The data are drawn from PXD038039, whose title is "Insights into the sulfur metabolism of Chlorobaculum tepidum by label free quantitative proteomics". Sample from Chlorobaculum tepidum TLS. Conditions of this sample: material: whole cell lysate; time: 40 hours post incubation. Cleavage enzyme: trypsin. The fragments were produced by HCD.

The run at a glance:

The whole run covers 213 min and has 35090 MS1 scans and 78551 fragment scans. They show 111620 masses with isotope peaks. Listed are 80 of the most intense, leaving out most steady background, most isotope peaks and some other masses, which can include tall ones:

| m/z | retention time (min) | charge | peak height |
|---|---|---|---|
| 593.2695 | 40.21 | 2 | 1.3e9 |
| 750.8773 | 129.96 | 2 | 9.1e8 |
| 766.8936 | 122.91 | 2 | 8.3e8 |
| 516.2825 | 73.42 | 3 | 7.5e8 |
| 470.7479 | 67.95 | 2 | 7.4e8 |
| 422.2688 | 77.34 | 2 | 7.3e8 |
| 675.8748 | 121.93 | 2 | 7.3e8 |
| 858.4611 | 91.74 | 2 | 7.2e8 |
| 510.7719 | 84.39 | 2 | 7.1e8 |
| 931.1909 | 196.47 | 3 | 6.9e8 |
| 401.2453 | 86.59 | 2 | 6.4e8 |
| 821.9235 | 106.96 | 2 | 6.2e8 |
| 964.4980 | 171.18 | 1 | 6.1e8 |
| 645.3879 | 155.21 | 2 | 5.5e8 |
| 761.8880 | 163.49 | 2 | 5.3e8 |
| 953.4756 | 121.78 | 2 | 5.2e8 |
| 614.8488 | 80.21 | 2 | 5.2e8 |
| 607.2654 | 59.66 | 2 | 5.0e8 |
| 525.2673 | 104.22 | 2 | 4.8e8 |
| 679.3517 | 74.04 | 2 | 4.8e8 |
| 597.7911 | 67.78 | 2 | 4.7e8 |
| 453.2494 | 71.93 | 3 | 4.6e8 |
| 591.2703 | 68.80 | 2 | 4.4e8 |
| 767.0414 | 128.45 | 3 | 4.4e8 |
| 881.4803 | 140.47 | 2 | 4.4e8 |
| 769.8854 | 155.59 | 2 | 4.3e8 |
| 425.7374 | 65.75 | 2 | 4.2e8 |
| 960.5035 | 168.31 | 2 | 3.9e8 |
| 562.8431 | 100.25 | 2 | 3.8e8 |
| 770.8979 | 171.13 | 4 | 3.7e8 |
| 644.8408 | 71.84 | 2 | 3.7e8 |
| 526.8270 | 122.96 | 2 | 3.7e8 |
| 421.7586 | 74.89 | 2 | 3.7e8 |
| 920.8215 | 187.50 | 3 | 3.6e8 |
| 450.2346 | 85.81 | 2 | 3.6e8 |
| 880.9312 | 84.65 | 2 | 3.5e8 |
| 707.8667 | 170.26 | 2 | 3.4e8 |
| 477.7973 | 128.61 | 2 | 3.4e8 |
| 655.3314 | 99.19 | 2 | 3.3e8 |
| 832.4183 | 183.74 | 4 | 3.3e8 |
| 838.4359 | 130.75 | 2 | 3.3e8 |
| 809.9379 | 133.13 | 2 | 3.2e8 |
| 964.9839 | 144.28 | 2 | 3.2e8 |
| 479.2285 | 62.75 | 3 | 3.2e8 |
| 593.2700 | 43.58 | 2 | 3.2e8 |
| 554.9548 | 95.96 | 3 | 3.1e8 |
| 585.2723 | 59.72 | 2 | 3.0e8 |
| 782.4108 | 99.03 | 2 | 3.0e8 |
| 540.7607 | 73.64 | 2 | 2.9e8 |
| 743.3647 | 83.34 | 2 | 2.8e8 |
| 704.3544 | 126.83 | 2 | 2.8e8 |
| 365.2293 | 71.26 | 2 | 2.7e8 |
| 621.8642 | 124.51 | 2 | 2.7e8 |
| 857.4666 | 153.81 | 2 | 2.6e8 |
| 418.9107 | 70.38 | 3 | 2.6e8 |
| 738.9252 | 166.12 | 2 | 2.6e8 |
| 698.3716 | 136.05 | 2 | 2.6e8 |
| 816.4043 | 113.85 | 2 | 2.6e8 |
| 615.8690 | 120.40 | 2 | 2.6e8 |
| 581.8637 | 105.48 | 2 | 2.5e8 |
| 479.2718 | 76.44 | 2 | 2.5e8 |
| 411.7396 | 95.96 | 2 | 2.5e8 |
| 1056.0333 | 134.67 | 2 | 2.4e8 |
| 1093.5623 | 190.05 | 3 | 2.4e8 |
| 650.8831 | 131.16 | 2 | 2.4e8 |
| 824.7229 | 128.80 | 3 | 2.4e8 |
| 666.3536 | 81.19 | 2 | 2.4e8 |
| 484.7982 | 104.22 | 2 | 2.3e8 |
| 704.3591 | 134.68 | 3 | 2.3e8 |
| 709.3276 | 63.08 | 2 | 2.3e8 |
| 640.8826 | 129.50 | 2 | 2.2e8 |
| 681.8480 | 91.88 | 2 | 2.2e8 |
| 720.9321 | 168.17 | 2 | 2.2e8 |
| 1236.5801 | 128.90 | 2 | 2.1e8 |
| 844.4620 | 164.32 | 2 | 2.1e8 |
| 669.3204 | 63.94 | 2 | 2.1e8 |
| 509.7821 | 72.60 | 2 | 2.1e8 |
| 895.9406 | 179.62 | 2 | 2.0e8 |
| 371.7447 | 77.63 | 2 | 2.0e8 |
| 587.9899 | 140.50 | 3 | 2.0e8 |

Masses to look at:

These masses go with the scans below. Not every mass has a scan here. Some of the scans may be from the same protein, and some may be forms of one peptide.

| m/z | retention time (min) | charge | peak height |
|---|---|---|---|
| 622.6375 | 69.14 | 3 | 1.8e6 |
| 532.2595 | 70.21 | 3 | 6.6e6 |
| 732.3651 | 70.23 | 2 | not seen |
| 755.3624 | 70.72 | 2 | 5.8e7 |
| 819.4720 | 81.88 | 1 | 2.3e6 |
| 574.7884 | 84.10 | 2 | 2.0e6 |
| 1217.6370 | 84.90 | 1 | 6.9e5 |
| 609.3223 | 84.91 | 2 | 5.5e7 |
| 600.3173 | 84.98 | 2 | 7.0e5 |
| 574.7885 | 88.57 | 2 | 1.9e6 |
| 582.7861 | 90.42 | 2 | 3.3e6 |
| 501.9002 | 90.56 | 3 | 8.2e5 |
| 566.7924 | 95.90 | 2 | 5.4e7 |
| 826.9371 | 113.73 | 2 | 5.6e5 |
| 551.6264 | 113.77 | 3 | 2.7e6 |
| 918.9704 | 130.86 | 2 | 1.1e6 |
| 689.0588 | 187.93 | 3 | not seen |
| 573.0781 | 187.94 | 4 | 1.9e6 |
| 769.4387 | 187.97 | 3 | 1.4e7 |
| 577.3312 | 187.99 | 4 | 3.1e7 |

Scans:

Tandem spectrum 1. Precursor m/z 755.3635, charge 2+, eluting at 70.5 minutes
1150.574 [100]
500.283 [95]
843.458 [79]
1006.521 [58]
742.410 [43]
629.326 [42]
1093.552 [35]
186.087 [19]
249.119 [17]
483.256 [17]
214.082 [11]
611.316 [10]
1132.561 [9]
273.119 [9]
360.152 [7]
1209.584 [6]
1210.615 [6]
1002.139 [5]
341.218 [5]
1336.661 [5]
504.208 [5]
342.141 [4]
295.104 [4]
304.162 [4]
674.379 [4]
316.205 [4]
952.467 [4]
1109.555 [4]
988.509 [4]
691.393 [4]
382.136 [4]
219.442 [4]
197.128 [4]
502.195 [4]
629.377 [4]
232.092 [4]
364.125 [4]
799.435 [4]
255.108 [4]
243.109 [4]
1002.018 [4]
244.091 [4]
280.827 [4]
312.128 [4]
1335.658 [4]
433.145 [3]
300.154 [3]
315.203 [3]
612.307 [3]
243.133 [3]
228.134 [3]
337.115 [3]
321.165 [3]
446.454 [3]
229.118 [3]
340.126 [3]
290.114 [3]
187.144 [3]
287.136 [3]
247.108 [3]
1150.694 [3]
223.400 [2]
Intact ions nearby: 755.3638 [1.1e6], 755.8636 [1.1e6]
Fragment annotation: 186.087 internal GQ, 197.128 internal PV, 214.082 b3-H2O, 229.118 internal VE, 232.092 b3, 243.109 internal GQG, 243.133 internal IE, 255.108 internal SGQ-H2O, 273.119 internal SGQ, 287.136 y2-NH3, 304.162 y2, 342.141 b4-H2O, 360.152 b4, 483.256 y4-NH3, 500.283 y4, 504.208 b6, 611.316 y5-H2O, 629.326 y5, 742.410 y6, 843.458 y7, 988.509 y8-H2O, 1006.521 y8, 1093.552 y9, 1132.561 y10-H2O, 1150.574 y10, 1335.658 y12, 1336.661 y12 M+1
Best match: SSGQGSYTIEPVER (prob. 99%)
Source protein: Chaperone protein HtpG (htpG, Q8KE61)

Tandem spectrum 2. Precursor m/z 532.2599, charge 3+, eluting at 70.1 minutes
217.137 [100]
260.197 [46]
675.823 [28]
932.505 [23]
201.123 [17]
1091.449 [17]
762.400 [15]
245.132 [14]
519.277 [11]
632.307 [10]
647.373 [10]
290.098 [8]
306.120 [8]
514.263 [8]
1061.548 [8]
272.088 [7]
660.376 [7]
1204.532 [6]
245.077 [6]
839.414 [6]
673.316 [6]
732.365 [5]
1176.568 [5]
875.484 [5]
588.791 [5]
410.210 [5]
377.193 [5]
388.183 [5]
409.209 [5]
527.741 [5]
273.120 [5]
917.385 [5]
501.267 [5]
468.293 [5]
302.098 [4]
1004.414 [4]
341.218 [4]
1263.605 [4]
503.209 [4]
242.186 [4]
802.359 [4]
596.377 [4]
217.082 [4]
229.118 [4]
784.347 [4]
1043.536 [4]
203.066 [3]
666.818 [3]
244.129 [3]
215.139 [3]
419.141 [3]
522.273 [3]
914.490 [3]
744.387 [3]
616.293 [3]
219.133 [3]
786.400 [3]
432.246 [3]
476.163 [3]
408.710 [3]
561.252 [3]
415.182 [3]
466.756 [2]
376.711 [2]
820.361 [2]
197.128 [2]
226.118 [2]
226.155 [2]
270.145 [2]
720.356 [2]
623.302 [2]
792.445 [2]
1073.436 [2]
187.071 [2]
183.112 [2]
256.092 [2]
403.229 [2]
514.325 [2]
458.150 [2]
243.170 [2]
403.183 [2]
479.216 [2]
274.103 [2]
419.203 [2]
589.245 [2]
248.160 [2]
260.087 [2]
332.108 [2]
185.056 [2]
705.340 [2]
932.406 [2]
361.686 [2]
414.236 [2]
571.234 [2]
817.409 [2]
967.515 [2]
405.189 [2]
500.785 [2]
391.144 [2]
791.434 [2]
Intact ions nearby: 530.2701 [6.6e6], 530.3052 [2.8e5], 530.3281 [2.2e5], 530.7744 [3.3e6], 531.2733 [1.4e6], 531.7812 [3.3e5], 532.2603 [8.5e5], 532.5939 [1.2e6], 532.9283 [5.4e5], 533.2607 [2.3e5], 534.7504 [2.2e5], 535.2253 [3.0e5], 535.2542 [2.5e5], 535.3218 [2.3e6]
Fragment annotation: 183.112 internal LS-H2O, 185.056 internal SD-H2O, 187.071 internal EG, 201.123 internal LS, 203.066 internal SD, 217.082 internal DE-CO, 217.137 a2, 229.118 internal LD, 242.186 y2-H2O, 243.170 y2-NH3, 244.129 internal DK, 245.077 internal DE, 245.132 b2, 260.087 internal SGD, 260.197 y2, 272.088 internal SSD-H2O, 290.098 internal SSD, 302.098 internal DEG, 332.108 internal SDE, 388.183 internal DKSG, 403.183 internal LSSD, 414.236 y4-H2O, 415.182 internal DEGL, 419.141 internal SSDE, 432.246 y4, 466.756 y9++, 501.267 y5-H2O, 519.277 y5, 522.273 y10-H2O++, 588.791 y11++, 623.302 y12-H2O++, 632.307 y12++, 647.373 y6, 666.818 y13-H2O++, 675.823 y13++, 732.365 y14++, 744.387 y7-H2O, 762.400 y7, 875.484 y8, 914.490 y9-H2O, 932.505 y9, 1043.536 y10-H2O, 1061.548 y10, 1176.568 y11, 1263.605 y12
Best match: MLSSDEGLDKSGDLK (prob. 99%)
Source protein: Chaperone protein HtpG (htpG, Q8KE61)

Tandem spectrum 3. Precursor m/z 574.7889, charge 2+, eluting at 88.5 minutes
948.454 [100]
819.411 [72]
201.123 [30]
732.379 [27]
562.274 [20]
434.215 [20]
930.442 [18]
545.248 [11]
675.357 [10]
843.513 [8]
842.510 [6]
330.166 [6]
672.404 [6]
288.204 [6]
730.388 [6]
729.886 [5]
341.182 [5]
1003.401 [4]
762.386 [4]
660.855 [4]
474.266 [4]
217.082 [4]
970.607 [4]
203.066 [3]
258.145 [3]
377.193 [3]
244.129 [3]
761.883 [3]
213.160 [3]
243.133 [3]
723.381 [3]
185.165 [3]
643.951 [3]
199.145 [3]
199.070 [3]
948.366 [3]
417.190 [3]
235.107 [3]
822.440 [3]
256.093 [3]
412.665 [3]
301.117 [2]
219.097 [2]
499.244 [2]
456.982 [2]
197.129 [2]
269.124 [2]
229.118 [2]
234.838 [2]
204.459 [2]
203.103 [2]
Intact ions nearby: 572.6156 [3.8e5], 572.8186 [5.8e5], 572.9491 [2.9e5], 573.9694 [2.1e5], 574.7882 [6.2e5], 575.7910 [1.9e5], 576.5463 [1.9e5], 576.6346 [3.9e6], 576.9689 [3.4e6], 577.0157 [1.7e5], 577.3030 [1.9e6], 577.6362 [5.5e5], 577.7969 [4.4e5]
Fragment annotation: 199.070 internal ES-H2O, 201.123 b2, 217.082 internal ES, 243.133 internal IE, 258.145 internal SGL, 330.166 b3, 377.193 y2, 434.215 y3, 545.248 y4-NH3, 562.274 y4, 675.357 y5, 732.379 y6, 819.411 y7, 930.442 y8-H2O, 948.454 y8
Best match: SIESGLQGW[Oxidation]R (prob. 75%)
Source protein: Chaperone protein HtpG (htpG, Q8KE61), if the peptide is right

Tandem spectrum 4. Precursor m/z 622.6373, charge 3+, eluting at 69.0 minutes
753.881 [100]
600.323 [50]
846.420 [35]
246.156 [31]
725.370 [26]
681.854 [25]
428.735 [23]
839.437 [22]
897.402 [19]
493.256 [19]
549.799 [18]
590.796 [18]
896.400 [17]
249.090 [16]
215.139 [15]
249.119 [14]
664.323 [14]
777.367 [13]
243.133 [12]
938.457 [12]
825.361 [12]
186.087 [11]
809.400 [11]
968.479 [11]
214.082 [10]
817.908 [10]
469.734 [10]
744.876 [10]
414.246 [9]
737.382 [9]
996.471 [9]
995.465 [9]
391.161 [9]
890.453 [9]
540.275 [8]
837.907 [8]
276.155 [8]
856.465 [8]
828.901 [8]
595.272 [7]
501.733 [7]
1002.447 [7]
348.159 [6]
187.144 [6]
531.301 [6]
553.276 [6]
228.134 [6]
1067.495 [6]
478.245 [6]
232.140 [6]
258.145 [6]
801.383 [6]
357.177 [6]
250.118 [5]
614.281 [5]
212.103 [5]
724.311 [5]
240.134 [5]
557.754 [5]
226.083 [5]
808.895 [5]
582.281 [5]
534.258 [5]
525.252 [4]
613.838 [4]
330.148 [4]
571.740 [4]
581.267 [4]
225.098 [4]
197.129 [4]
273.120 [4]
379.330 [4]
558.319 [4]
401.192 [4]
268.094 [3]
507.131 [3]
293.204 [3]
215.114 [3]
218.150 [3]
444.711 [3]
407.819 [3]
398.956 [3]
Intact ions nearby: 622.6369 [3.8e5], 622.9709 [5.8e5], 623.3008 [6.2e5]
Fragment annotation: 186.087 internal GQ, 187.144 internal TI-CO, 197.129 internal PV, 214.082 b3-H2O, 215.139 internal TI, 243.133 internal IE, 246.156 y2, 273.120 internal SGQ, 428.735 y7++, 493.256 y8++, 531.301 y4, 549.799 y9++, 600.323 y10++, 681.854 y11++, 725.370 y12++, 744.876 y13-H2O++, 753.881 y13++, 809.400 y14-NH3++, 817.908 y14++, 837.907 y15-NH3++, 839.437 y7-NH3, 846.420 y15++, 856.465 y7, 968.479 y8-NH3
Best match: SSGQGSYTIEPVEREAR (prob. 99%)
Source protein: Chaperone protein HtpG (htpG, Q8KE61)

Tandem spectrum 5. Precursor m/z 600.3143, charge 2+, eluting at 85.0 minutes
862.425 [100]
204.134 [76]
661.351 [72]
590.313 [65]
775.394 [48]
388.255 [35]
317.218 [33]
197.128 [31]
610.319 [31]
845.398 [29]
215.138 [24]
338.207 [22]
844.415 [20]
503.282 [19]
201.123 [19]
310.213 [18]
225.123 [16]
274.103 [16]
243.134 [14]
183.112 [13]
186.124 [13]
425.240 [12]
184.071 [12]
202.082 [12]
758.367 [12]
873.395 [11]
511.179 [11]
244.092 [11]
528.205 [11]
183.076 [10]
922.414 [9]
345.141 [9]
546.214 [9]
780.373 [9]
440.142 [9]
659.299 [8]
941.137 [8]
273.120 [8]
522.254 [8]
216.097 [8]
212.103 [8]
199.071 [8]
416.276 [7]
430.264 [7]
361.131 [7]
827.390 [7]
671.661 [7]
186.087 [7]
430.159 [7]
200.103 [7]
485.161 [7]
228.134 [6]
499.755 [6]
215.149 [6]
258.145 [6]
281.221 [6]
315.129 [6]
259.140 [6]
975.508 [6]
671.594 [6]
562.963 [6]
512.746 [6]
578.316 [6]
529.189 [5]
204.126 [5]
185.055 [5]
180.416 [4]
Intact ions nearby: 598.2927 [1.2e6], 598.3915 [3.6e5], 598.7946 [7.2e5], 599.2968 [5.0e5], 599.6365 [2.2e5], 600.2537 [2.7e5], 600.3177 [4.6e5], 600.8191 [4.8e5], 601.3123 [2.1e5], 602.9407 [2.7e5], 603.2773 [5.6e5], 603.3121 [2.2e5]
Fragment annotation: 183.112 internal IS-H2O, 184.071 internal SN-H2O, 186.087 internal NA, 186.124 y2-H2O, 197.128 a2, 201.123 internal IS, 202.082 internal SN, 204.134 y2, 225.123 b2, 273.120 internal SNA, 274.103 internal ASD, 310.213 a3, 317.218 y3, 338.207 b3, 345.141 internal ASDA, 388.255 y4, 425.240 b4, 503.282 y5, 522.254 b5-NH3, 590.313 y6, 610.319 b6, 661.351 y7, 758.367 y8-NH3, 775.394 y8, 844.415 y9-H2O, 845.398 y9-NH3, 862.425 y9, 975.508 y10
Best match: [Glu->pyro-Glu]-ELISNASDALGK (prob. 75%)
Source protein: Chaperone protein HtpG (htpG, Q8KE61), if the peptide is right

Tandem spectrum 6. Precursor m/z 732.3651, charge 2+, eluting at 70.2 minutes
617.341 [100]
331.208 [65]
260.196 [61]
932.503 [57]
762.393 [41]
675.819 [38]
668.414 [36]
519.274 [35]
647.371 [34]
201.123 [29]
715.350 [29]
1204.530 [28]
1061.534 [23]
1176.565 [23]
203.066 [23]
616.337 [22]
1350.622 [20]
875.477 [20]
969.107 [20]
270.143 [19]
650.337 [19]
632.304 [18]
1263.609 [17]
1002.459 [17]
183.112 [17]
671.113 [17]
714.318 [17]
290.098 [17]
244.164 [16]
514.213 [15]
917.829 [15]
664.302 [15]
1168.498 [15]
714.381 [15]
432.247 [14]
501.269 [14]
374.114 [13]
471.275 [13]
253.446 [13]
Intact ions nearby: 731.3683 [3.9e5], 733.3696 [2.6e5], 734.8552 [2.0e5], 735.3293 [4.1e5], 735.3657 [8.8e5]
Against scan 2, the neutral mass is about 131.04 Da lighter. Shared peaks include that scan's y7, y8, y9, y10, y11, y12, y12++ and y13++.
Fragment annotation: 183.112 b2-H2O, 201.123 b2, 203.066 internal SD, 260.196 y2, 270.143 b3-H2O, 290.098 internal SSD, 432.247 y4, 501.269 y5-H2O, 514.213 b5-H2O, 519.274 y5, 632.304 y12++, 647.371 y6, 675.819 y13++, 762.393 y7, 875.477 y8, 932.503 y9, 1061.534 y10, 1176.565 y11, 1204.530 b12, 1263.609 y12, 1350.622 y13
Best match: LSSDEGLDKSGDLK (prob. 99%)
Source protein: Chaperone protein HtpG (htpG, Q8KE61)

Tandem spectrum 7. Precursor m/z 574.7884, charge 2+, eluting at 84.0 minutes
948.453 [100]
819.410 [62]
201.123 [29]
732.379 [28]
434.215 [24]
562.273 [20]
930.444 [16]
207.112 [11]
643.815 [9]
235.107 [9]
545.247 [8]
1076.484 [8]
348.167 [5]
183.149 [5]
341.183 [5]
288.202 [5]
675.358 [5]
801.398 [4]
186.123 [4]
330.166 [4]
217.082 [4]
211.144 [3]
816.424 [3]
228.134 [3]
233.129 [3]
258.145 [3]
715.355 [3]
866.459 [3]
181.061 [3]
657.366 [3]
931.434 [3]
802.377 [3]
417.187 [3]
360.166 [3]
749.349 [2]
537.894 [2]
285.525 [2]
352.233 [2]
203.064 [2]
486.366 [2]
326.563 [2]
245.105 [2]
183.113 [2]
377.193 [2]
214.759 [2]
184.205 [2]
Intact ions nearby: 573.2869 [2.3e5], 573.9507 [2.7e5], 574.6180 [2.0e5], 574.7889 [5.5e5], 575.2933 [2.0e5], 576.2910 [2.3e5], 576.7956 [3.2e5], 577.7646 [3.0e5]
Fragment annotation: 183.113 b2-H2O, 201.123 b2, 217.082 internal ES, 258.145 internal SGL, 330.166 b3, 360.166 y2-NH3, 377.193 y2, 417.187 y3-NH3, 434.215 y3, 545.247 y4-NH3, 562.273 y4, 675.358 y5, 715.355 b7, 732.379 y6, 801.398 y7-H2O, 802.377 y7-NH3, 819.410 y7, 930.444 y8-H2O, 931.434 y8-NH3, 948.453 y8
Best match: SIESGLQGW[Oxidation]R (prob. 75%)
Source protein: Chaperone protein HtpG (htpG, Q8KE61), if the peptide is right

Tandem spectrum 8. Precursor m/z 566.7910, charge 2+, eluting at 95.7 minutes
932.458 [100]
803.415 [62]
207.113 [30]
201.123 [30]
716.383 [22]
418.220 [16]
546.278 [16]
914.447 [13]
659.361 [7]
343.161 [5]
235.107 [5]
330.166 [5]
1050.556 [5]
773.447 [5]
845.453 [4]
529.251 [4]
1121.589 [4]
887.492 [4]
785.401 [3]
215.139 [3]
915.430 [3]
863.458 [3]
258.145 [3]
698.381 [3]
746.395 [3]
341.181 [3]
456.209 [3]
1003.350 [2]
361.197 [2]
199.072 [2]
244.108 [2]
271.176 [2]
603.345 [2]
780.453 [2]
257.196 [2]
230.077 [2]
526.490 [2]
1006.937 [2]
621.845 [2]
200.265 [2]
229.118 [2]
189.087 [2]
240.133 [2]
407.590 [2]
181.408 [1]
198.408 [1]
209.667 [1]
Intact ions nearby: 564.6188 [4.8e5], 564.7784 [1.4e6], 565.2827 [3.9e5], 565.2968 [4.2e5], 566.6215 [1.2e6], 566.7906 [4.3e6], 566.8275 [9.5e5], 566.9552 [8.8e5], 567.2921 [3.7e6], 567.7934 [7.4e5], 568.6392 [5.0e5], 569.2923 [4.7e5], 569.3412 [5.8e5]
Fragment annotation: 201.123 b2, 240.133 internal SGL-H2O, 244.108 internal GW, 258.145 internal SGL, 330.166 b3, 361.197 y2, 418.220 y3, 456.209 b5-H2O, 529.251 y4-NH3, 546.278 y4, 659.361 y5, 716.383 y6, 785.401 y7-H2O, 803.415 y7, 914.447 y8-H2O, 915.430 y8-NH3, 932.458 y8
Best match: SIESGLQGWR (prob. 99%)
Source protein: Chaperone protein HtpG (htpG, Q8KE61)
Apparently also in the isolation window: SFNDLAYNGLEQAKK (3+, m/z 566.62): 235.107 b2, 603.345 y5, 773.447 y7, 887.492 y8, 1050.556 y9, 1121.589 y10

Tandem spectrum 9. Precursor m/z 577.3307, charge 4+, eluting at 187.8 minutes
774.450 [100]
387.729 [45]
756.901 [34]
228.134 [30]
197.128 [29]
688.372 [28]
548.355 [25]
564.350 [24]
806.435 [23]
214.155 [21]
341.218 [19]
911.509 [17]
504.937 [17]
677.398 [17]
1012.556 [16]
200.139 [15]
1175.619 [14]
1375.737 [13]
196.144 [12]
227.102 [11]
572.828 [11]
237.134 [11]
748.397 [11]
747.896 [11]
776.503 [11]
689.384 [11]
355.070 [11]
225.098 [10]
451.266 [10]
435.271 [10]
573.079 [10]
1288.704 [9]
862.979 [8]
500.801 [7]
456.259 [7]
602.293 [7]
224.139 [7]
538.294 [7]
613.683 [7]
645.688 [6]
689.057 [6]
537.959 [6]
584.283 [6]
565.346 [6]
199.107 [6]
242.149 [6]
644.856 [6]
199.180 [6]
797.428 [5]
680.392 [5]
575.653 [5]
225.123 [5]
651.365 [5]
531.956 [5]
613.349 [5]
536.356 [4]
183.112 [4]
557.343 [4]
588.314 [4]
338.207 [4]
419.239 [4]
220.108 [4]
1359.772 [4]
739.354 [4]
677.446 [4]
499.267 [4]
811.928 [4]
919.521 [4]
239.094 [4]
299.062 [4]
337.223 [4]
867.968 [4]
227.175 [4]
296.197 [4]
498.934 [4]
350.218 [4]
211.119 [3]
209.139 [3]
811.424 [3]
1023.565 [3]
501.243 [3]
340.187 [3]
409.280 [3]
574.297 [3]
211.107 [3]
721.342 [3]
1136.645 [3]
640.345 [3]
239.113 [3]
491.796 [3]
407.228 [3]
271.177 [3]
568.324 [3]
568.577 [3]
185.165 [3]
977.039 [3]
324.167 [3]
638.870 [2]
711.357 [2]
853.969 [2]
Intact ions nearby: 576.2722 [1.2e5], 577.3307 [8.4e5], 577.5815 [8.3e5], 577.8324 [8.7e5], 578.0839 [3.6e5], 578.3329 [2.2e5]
Fragment annotation: 199.107 internal PE-CO, 199.180 internal LL-CO, 200.139 internal LN-CO, 209.139 internal VH-CO, 211.119 internal TH-CO, 214.155 a2, 224.139 b2-H2O, 225.098 internal HS, 225.123 b2-NH3, 227.102 internal PE, 227.175 internal LL, 228.134 internal LN, 237.134 internal VH, 239.113 internal TH, 242.149 b2, 271.177 y2-NH3, 324.167 internal VHS, 337.223 b3-H2O, 338.207 b3-NH3, 340.187 internal PEI, 341.218 internal LLN, 350.218 internal IVH, 387.729 y6++, 435.271 y3, 451.266 b4-H2O, 456.259 y7++, 500.801 b9-H2O++, 501.243 internal HSLY, 504.937 y12+++, 537.959 y13+++, 538.294 y13+++ M+1, 548.355 y4, 557.343 b10-H2O++, 564.350 b5-H2O, 572.828 precursor-H2O++++, 573.079 precursor-NH3++++, 575.653 y14+++, 588.314 y9++, 613.349 y15+++, 613.683 y15+++ M+1, 638.870 b11-H2O++, 644.856 y10++, 651.365 y16+++, 677.398 y5, 688.372 y11++, 689.057 y17+++, 747.896 y12-H2O++, 748.397 y12-H2O++ M+1, 756.901 y12++, 774.450 y6, 776.503 b7-H2O, 797.428 y13-H2O++, 806.435 y13++, 853.969 y14-H2O++, 862.979 y14++, 911.509 y7, 919.521 y15++, 1012.556 y8, 1175.619 y9, 1288.704 y10, 1375.737 y11
Best match: QLLNLIVHSLYTHPEIFLR (prob. 99%)
Source protein: Chaperone protein HtpG (htpG, Q8KE61)

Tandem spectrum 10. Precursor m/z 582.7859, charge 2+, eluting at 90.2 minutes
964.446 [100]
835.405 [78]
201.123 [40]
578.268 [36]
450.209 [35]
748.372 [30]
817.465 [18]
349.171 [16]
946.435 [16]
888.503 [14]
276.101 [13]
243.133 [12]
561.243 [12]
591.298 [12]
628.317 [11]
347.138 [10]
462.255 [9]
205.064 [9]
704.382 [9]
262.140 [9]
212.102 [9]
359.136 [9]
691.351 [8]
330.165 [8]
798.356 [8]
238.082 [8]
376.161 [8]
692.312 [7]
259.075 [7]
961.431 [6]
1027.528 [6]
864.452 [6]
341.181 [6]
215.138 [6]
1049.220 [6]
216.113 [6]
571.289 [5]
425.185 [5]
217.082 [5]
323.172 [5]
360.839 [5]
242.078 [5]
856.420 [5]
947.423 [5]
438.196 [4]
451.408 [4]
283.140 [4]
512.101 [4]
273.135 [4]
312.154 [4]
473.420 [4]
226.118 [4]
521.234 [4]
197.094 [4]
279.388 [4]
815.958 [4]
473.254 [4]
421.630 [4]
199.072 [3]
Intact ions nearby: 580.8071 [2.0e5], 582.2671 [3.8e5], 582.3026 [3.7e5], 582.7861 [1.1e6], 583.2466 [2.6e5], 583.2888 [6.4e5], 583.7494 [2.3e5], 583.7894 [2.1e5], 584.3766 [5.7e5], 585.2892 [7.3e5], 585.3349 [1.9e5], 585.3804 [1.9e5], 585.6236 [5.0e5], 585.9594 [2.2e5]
Compared with scan 8, this peptide measures about 31.99 Da heavier. Recurring here: that scan's b2 and b3. Shifted by that mass: that scan's y3 to 450.209, y4 to 578.268, y5 to 691.351, y6 to 748.372, y7 to 835.405.
Fragment annotation: 199.072 internal ES-H2O, 201.123 b2, 215.138 internal IE-CO, 217.082 internal ES, 243.133 internal IE, 312.154 b3-H2O, 330.165 b3, 376.161 y2-NH3, 450.209 y3, 561.243 y4-NH3, 578.268 y4, 691.351 y5, 748.372 y6, 835.405 y7, 946.435 y8-H2O, 947.423 y8-NH3, 964.446 y8
Best match: SIESGLQGW[Dioxidation]R (prob. 85%)
Source protein: Chaperone protein HtpG (htpG, Q8KE61)

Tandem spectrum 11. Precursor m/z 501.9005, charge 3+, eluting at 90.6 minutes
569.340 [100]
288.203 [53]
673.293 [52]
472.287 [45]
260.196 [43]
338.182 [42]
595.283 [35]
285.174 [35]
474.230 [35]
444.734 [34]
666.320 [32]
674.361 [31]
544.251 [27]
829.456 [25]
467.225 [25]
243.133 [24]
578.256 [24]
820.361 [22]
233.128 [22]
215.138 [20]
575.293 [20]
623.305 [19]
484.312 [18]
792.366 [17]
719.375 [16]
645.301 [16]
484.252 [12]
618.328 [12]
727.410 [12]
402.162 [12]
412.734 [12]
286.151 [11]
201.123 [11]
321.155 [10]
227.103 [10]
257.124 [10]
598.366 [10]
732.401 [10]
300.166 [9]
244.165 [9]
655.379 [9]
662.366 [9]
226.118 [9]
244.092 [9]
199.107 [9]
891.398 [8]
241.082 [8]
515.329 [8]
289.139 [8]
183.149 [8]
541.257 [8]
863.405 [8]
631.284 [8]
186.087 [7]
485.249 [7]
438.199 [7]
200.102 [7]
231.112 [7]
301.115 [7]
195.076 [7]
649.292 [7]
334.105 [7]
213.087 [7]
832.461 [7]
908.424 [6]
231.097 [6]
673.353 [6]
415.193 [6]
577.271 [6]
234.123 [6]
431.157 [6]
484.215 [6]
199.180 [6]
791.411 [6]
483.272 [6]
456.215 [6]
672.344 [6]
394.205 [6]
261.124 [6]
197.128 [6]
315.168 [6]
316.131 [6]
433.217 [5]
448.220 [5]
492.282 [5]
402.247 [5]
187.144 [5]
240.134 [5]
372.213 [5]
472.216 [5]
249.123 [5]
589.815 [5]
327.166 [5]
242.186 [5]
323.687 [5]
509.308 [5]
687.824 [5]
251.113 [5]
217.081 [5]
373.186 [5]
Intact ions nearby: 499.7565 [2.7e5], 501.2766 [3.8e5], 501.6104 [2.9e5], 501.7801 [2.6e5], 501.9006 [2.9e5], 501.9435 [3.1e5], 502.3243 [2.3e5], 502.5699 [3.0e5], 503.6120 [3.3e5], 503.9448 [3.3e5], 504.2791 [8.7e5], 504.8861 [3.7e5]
Fragment annotation: 231.097 a2, 241.082 b2-H2O, 289.139 y4-H2O++, 321.155 y2-NH3, 338.182 y2, 433.217 internal EFR, 467.225 y3, 541.257 y8-NH3++, 544.251 b4-H2O, 577.271 y4-H2O, 578.256 y4-NH3, 595.283 y4, 623.305 y9++, 649.292 y5-NH3, 666.320 y5, 673.293 b5-H2O, 687.824 y10++, 820.361 b6-H2O, 891.398 b7-H2O
Best match: EEFREFAQEYR (prob. 99%)
Source protein: Chaperone protein HtpG (htpG, Q8KE61)
Apparently also in the isolation window: NFKGQVPYPPVTR (3+, m/z 501.61): 472.287 y4, 569.340 y5, 575.293 b5, 674.361 b6, 732.401 y6, 829.456 y7

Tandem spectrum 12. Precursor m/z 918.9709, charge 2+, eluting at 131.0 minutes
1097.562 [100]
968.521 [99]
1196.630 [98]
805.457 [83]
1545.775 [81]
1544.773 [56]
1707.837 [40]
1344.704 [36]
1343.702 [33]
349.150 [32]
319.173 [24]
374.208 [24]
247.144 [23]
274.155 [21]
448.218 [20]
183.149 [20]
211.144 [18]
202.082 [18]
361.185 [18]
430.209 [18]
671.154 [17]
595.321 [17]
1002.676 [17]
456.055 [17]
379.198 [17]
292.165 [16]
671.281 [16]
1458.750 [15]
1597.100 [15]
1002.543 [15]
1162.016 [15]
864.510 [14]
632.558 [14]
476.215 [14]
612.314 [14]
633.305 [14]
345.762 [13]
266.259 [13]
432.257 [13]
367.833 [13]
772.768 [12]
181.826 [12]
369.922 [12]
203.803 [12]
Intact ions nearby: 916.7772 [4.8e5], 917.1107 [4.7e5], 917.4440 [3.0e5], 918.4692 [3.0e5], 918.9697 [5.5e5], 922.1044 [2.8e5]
Fragment annotation: 183.149 internal PI-CO, 202.082 internal SN, 211.144 internal PI, 247.144 internal FV, 274.155 b2-H2O, 292.165 b2, 319.173 y3, 349.150 internal SNF, 361.185 b3-H2O, 374.208 internal YPI, 379.198 b3, 432.257 y4, 448.218 internal SNFV, 476.215 b4-NH3, 595.321 y5, 612.314 b10-H2O++, 805.457 y7, 968.521 y8, 1097.562 y9, 1196.630 y10, 1343.702 y11, 1344.704 y11 M+1, 1544.773 y13, 1545.775 y13 M+1, 1707.837 y14
Best match: KYSNFVEYPIYIGSR via the M+1 peak (prob. 99%)
Source protein: Chaperone protein HtpG (htpG, Q8KE61)

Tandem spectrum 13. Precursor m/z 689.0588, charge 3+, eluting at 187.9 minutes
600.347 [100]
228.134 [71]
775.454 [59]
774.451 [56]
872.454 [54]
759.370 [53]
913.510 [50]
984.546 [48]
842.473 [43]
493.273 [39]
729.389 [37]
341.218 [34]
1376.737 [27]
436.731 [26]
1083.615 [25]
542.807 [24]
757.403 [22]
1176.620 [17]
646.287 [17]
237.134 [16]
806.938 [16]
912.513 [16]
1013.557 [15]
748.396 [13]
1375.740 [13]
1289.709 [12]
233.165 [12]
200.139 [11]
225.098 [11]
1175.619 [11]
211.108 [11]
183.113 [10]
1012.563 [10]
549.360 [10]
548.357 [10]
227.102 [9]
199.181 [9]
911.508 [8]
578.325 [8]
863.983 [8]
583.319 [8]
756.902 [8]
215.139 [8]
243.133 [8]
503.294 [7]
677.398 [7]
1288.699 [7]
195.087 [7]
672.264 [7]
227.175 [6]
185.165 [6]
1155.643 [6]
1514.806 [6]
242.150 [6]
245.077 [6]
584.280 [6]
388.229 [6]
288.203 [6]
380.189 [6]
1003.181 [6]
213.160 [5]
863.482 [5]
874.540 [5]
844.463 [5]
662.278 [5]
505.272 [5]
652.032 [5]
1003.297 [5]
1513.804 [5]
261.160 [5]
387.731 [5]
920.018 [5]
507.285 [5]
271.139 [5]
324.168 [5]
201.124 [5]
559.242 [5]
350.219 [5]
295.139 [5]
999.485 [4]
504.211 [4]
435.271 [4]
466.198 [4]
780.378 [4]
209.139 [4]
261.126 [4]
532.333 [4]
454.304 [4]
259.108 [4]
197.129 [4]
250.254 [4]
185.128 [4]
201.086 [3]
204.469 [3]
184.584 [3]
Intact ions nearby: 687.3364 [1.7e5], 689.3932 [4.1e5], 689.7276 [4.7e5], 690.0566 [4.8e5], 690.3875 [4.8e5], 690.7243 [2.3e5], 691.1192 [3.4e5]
Compared with scan 9, this peptide measures about 241.14 Da lighter. Recurring here: scan 9's y6, y6++, y7, y8, y9, y10, y11 and y12++.
Fragment annotation: 200.139 a2, 211.108 b2-NH3, 228.134 b2, 288.203 y2, 324.168 internal VHS, 341.218 b3, 350.219 internal IVH, 387.731 y6++, 435.271 y3, 454.304 b4, 548.357 y4, 677.398 y5, 756.902 y12++, 774.451 y6, 806.938 b14-H2O++, 911.508 y7, 1012.563 y8, 1175.619 y9, 1288.699 y10, 1375.740 y11
Best match: LNLIVHSLYTHPEIFLR (prob. 99%)
Source protein: Chaperone protein HtpG (htpG, Q8KE61)

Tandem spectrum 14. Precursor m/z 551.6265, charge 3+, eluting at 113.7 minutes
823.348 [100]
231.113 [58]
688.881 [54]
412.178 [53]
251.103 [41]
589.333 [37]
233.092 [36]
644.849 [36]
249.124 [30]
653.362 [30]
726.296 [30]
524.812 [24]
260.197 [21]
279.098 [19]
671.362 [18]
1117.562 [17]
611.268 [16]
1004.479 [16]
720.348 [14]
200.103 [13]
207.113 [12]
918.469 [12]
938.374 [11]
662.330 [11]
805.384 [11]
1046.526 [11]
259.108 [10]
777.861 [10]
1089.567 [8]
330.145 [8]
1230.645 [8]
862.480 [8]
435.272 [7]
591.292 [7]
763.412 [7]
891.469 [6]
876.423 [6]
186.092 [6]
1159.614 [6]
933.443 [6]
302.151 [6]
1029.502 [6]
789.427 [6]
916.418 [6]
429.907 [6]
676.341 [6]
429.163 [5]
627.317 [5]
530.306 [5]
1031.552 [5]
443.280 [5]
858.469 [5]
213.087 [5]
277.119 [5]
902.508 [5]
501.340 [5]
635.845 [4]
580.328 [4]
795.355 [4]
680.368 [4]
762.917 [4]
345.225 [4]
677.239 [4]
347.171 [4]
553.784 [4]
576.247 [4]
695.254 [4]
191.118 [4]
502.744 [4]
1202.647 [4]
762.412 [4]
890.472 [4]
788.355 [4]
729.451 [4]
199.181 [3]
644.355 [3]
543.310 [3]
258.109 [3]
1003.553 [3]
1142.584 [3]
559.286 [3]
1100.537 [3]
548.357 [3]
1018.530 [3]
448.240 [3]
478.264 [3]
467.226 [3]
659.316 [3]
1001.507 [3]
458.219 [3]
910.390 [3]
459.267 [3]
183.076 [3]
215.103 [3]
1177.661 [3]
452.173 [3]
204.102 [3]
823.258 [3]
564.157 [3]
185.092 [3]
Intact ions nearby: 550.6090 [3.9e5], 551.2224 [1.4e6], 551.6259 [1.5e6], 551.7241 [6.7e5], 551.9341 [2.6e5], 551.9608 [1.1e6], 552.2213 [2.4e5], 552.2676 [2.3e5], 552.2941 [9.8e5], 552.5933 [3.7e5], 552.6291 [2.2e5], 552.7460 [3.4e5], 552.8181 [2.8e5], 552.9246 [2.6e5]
Fragment annotation: 249.124 a2, 259.108 b2-H2O, 260.197 y2, 277.119 b2, 330.145 b3-H2O, 347.171 internal FAQ, 443.280 y7++, 501.340 y4, 524.812 y8++, 580.328 y9-H2O++, 589.333 y9++, 644.355 y10-H2O++, 644.849 y10-NH3++, 653.362 y10++, 680.368 y11-NH3++, 688.881 y11++, 729.451 y6, 762.412 y12++, 762.917 y12++ M+1, 1177.661 y9
Best match: EFAQEYRVEQIIK (prob. 99%)
Source protein: Chaperone protein HtpG (htpG, Q8KE61)
Apparently also in the isolation window: HVVVIGDGNVAMDVAR (3+, m/z 551.29): 345.225 y3, 435.272 b4, 548.357 b5, 591.292 y5, 662.330 y6, 891.469 b9

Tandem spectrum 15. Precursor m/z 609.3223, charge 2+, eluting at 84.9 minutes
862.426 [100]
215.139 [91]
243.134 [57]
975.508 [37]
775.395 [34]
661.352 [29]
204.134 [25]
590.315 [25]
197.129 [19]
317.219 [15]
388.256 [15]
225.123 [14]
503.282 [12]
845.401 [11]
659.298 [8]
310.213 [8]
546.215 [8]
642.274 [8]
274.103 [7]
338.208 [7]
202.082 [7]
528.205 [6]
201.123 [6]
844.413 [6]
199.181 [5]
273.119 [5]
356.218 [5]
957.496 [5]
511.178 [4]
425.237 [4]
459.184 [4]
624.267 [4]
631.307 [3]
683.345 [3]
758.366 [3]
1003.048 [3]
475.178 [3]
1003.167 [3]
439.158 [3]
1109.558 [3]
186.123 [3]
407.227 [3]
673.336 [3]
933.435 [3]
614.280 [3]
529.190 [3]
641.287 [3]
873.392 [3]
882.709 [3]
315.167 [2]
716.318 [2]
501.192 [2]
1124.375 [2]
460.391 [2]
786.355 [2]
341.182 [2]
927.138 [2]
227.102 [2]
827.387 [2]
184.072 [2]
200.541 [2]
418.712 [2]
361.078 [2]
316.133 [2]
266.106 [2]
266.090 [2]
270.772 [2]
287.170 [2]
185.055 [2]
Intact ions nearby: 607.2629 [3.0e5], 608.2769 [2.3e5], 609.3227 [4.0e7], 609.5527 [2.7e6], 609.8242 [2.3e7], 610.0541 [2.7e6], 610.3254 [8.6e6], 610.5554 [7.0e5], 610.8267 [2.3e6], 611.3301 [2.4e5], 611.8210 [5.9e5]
Fragment annotation: 184.072 internal SN-H2O, 186.123 y2-H2O, 201.123 internal IS, 202.082 internal SN, 204.134 y2, 215.139 a2, 225.123 b2-H2O, 243.134 b2, 273.119 internal SNA, 274.103 internal ASD, 315.167 internal ISN, 317.219 y3, 338.208 b3-H2O, 356.218 b3, 388.256 y4, 425.237 b4-H2O, 503.282 y5, 590.315 y6, 661.352 y7, 758.366 y8-NH3, 775.395 y8, 844.413 y9-H2O, 845.401 y9-NH3, 862.426 y9, 957.496 y10-H2O, 975.508 y10
Best match: ELISNASDALGK (prob. 99%)
Source protein: Chaperone protein HtpG (htpG, Q8KE61)

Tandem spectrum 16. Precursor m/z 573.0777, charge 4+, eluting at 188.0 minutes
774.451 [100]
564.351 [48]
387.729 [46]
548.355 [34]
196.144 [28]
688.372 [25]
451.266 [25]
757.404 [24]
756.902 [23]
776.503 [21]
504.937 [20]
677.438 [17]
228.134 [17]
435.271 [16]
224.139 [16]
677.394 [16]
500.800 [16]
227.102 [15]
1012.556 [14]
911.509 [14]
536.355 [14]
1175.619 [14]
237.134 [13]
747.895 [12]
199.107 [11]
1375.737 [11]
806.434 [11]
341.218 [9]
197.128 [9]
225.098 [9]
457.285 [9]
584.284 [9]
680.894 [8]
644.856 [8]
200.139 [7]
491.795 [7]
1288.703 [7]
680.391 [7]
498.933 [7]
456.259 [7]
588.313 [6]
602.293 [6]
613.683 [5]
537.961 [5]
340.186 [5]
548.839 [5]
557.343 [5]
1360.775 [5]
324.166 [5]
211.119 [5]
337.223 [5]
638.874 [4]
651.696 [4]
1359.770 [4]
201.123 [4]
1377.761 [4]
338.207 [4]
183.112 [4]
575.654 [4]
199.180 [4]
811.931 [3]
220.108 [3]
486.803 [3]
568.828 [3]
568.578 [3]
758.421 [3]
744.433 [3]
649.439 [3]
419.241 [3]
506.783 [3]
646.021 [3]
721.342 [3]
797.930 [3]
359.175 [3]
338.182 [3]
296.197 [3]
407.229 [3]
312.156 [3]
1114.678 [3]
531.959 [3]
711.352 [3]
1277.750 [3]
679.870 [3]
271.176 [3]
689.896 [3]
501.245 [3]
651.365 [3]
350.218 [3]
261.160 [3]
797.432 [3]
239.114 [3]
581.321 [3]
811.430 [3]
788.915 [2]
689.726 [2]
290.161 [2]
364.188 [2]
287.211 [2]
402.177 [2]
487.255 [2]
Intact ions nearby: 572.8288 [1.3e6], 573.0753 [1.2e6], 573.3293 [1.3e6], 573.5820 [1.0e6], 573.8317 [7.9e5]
Relative to scan 9, the neutral mass is about 17.01 Da lighter. Recurring here: scan 9's y11, y11++, y12++, y12+++, y13++, y13+++, y14+++ and y16+++.
Fragment annotation: 183.112 internal SL-H2O, 197.128 a2, 199.107 internal PE-CO, 200.139 internal LN-CO, 201.123 internal SL, 211.119 internal TH-CO, 225.098 internal HS, 227.102 internal PE, 228.134 internal LN, 237.134 internal VH, 239.114 internal TH, 261.160 internal IF, 271.176 y2-NH3, 324.166 internal VHS, 338.182 internal HSL, 338.207 b3, 340.186 internal PEI, 341.218 internal LLN, 350.218 internal IVH, 364.188 internal SLY, 387.729 y6++, 402.177 internal YTH, 435.271 y3, 456.259 y7++, 487.255 internal PEIF, 501.245 internal HSLY, 504.937 y12+++, 506.783 y8++, 537.961 y13+++, 548.355 y4, 568.578 precursor-H2O++++, 568.828 precursor-H2O++++ M+1, 575.654 y14+++, 588.313 y9++, 644.856 y10++, 651.365 y16+++, 651.696 y16+++ M+1, 677.394 y5, 688.372 y11++, 689.896 b12++, 747.895 y12-H2O++, 756.902 y12++, 757.404 y12++ M+1, 758.421 b13++, 774.451 y6, 797.432 y13-H2O++, 797.930 y13-H2O++ M+1, 806.434 y13++, 911.509 y7, 1012.556 y8, 1175.619 y9, 1288.703 y10, 1360.775 b12-H2O, 1375.737 y11
Best match: [Gln->pyro-Glu]-QLLNLIVHSLYTHPEIFLR (prob. 90%)
Source protein: Chaperone protein HtpG (htpG, Q8KE61)

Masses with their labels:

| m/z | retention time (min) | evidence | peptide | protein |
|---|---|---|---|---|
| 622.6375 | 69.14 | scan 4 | SSGQGSYTIEPVEREAR | htpG |
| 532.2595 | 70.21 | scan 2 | MLSSDEGLDKSGDLK | htpG |
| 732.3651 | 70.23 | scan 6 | LSSDEGLDKSGDLK | htpG |
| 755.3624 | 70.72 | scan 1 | SSGQGSYTIEPVER | htpG |
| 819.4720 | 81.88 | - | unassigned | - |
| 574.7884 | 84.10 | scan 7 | SIESGLQGW[Oxidation]R (uncertain) | htpG, if the peptide is right |
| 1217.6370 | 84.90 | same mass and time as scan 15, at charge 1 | ELISNASDALGK | htpG |
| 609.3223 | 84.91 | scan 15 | ELISNASDALGK | htpG |
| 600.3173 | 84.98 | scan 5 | [Glu->pyro-Glu]-ELISNASDALGK (uncertain) | htpG, if the peptide is right |
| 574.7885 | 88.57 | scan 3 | SIESGLQGW[Oxidation]R (uncertain) | htpG, if the peptide is right |
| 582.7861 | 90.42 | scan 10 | SIESGLQGW[Dioxidation]R | htpG |
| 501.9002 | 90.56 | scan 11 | EEFREFAQEYR | htpG |
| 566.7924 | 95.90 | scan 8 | SIESGLQGWR | htpG |
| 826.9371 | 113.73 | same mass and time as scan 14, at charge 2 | EFAQEYRVEQIIK | htpG |
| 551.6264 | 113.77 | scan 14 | EFAQEYRVEQIIK | htpG |
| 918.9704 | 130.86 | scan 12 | KYSNFVEYPIYIGSR via the M+1 peak | htpG |
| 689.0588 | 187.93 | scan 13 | LNLIVHSLYTHPEIFLR | htpG |
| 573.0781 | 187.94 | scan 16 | [Gln->pyro-Glu]-QLLNLIVHSLYTHPEIFLR | htpG |
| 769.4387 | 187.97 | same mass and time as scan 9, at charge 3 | QLLNLIVHSLYTHPEIFLR | htpG |
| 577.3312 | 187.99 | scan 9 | QLLNLIVHSLYTHPEIFLR | htpG |

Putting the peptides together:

- Scans 1, 2, 4, 6, 8, 9, 10, 11, 12, 13, 14, 15 and 16: 11 peptides of Chaperone protein HtpG (htpG, Q8KE61). These scans cover residues 20-50, 55-69, 152-161, 164-180 and 190-221 of its 629 residues. Scans 3, 5 and 7 may belong here too.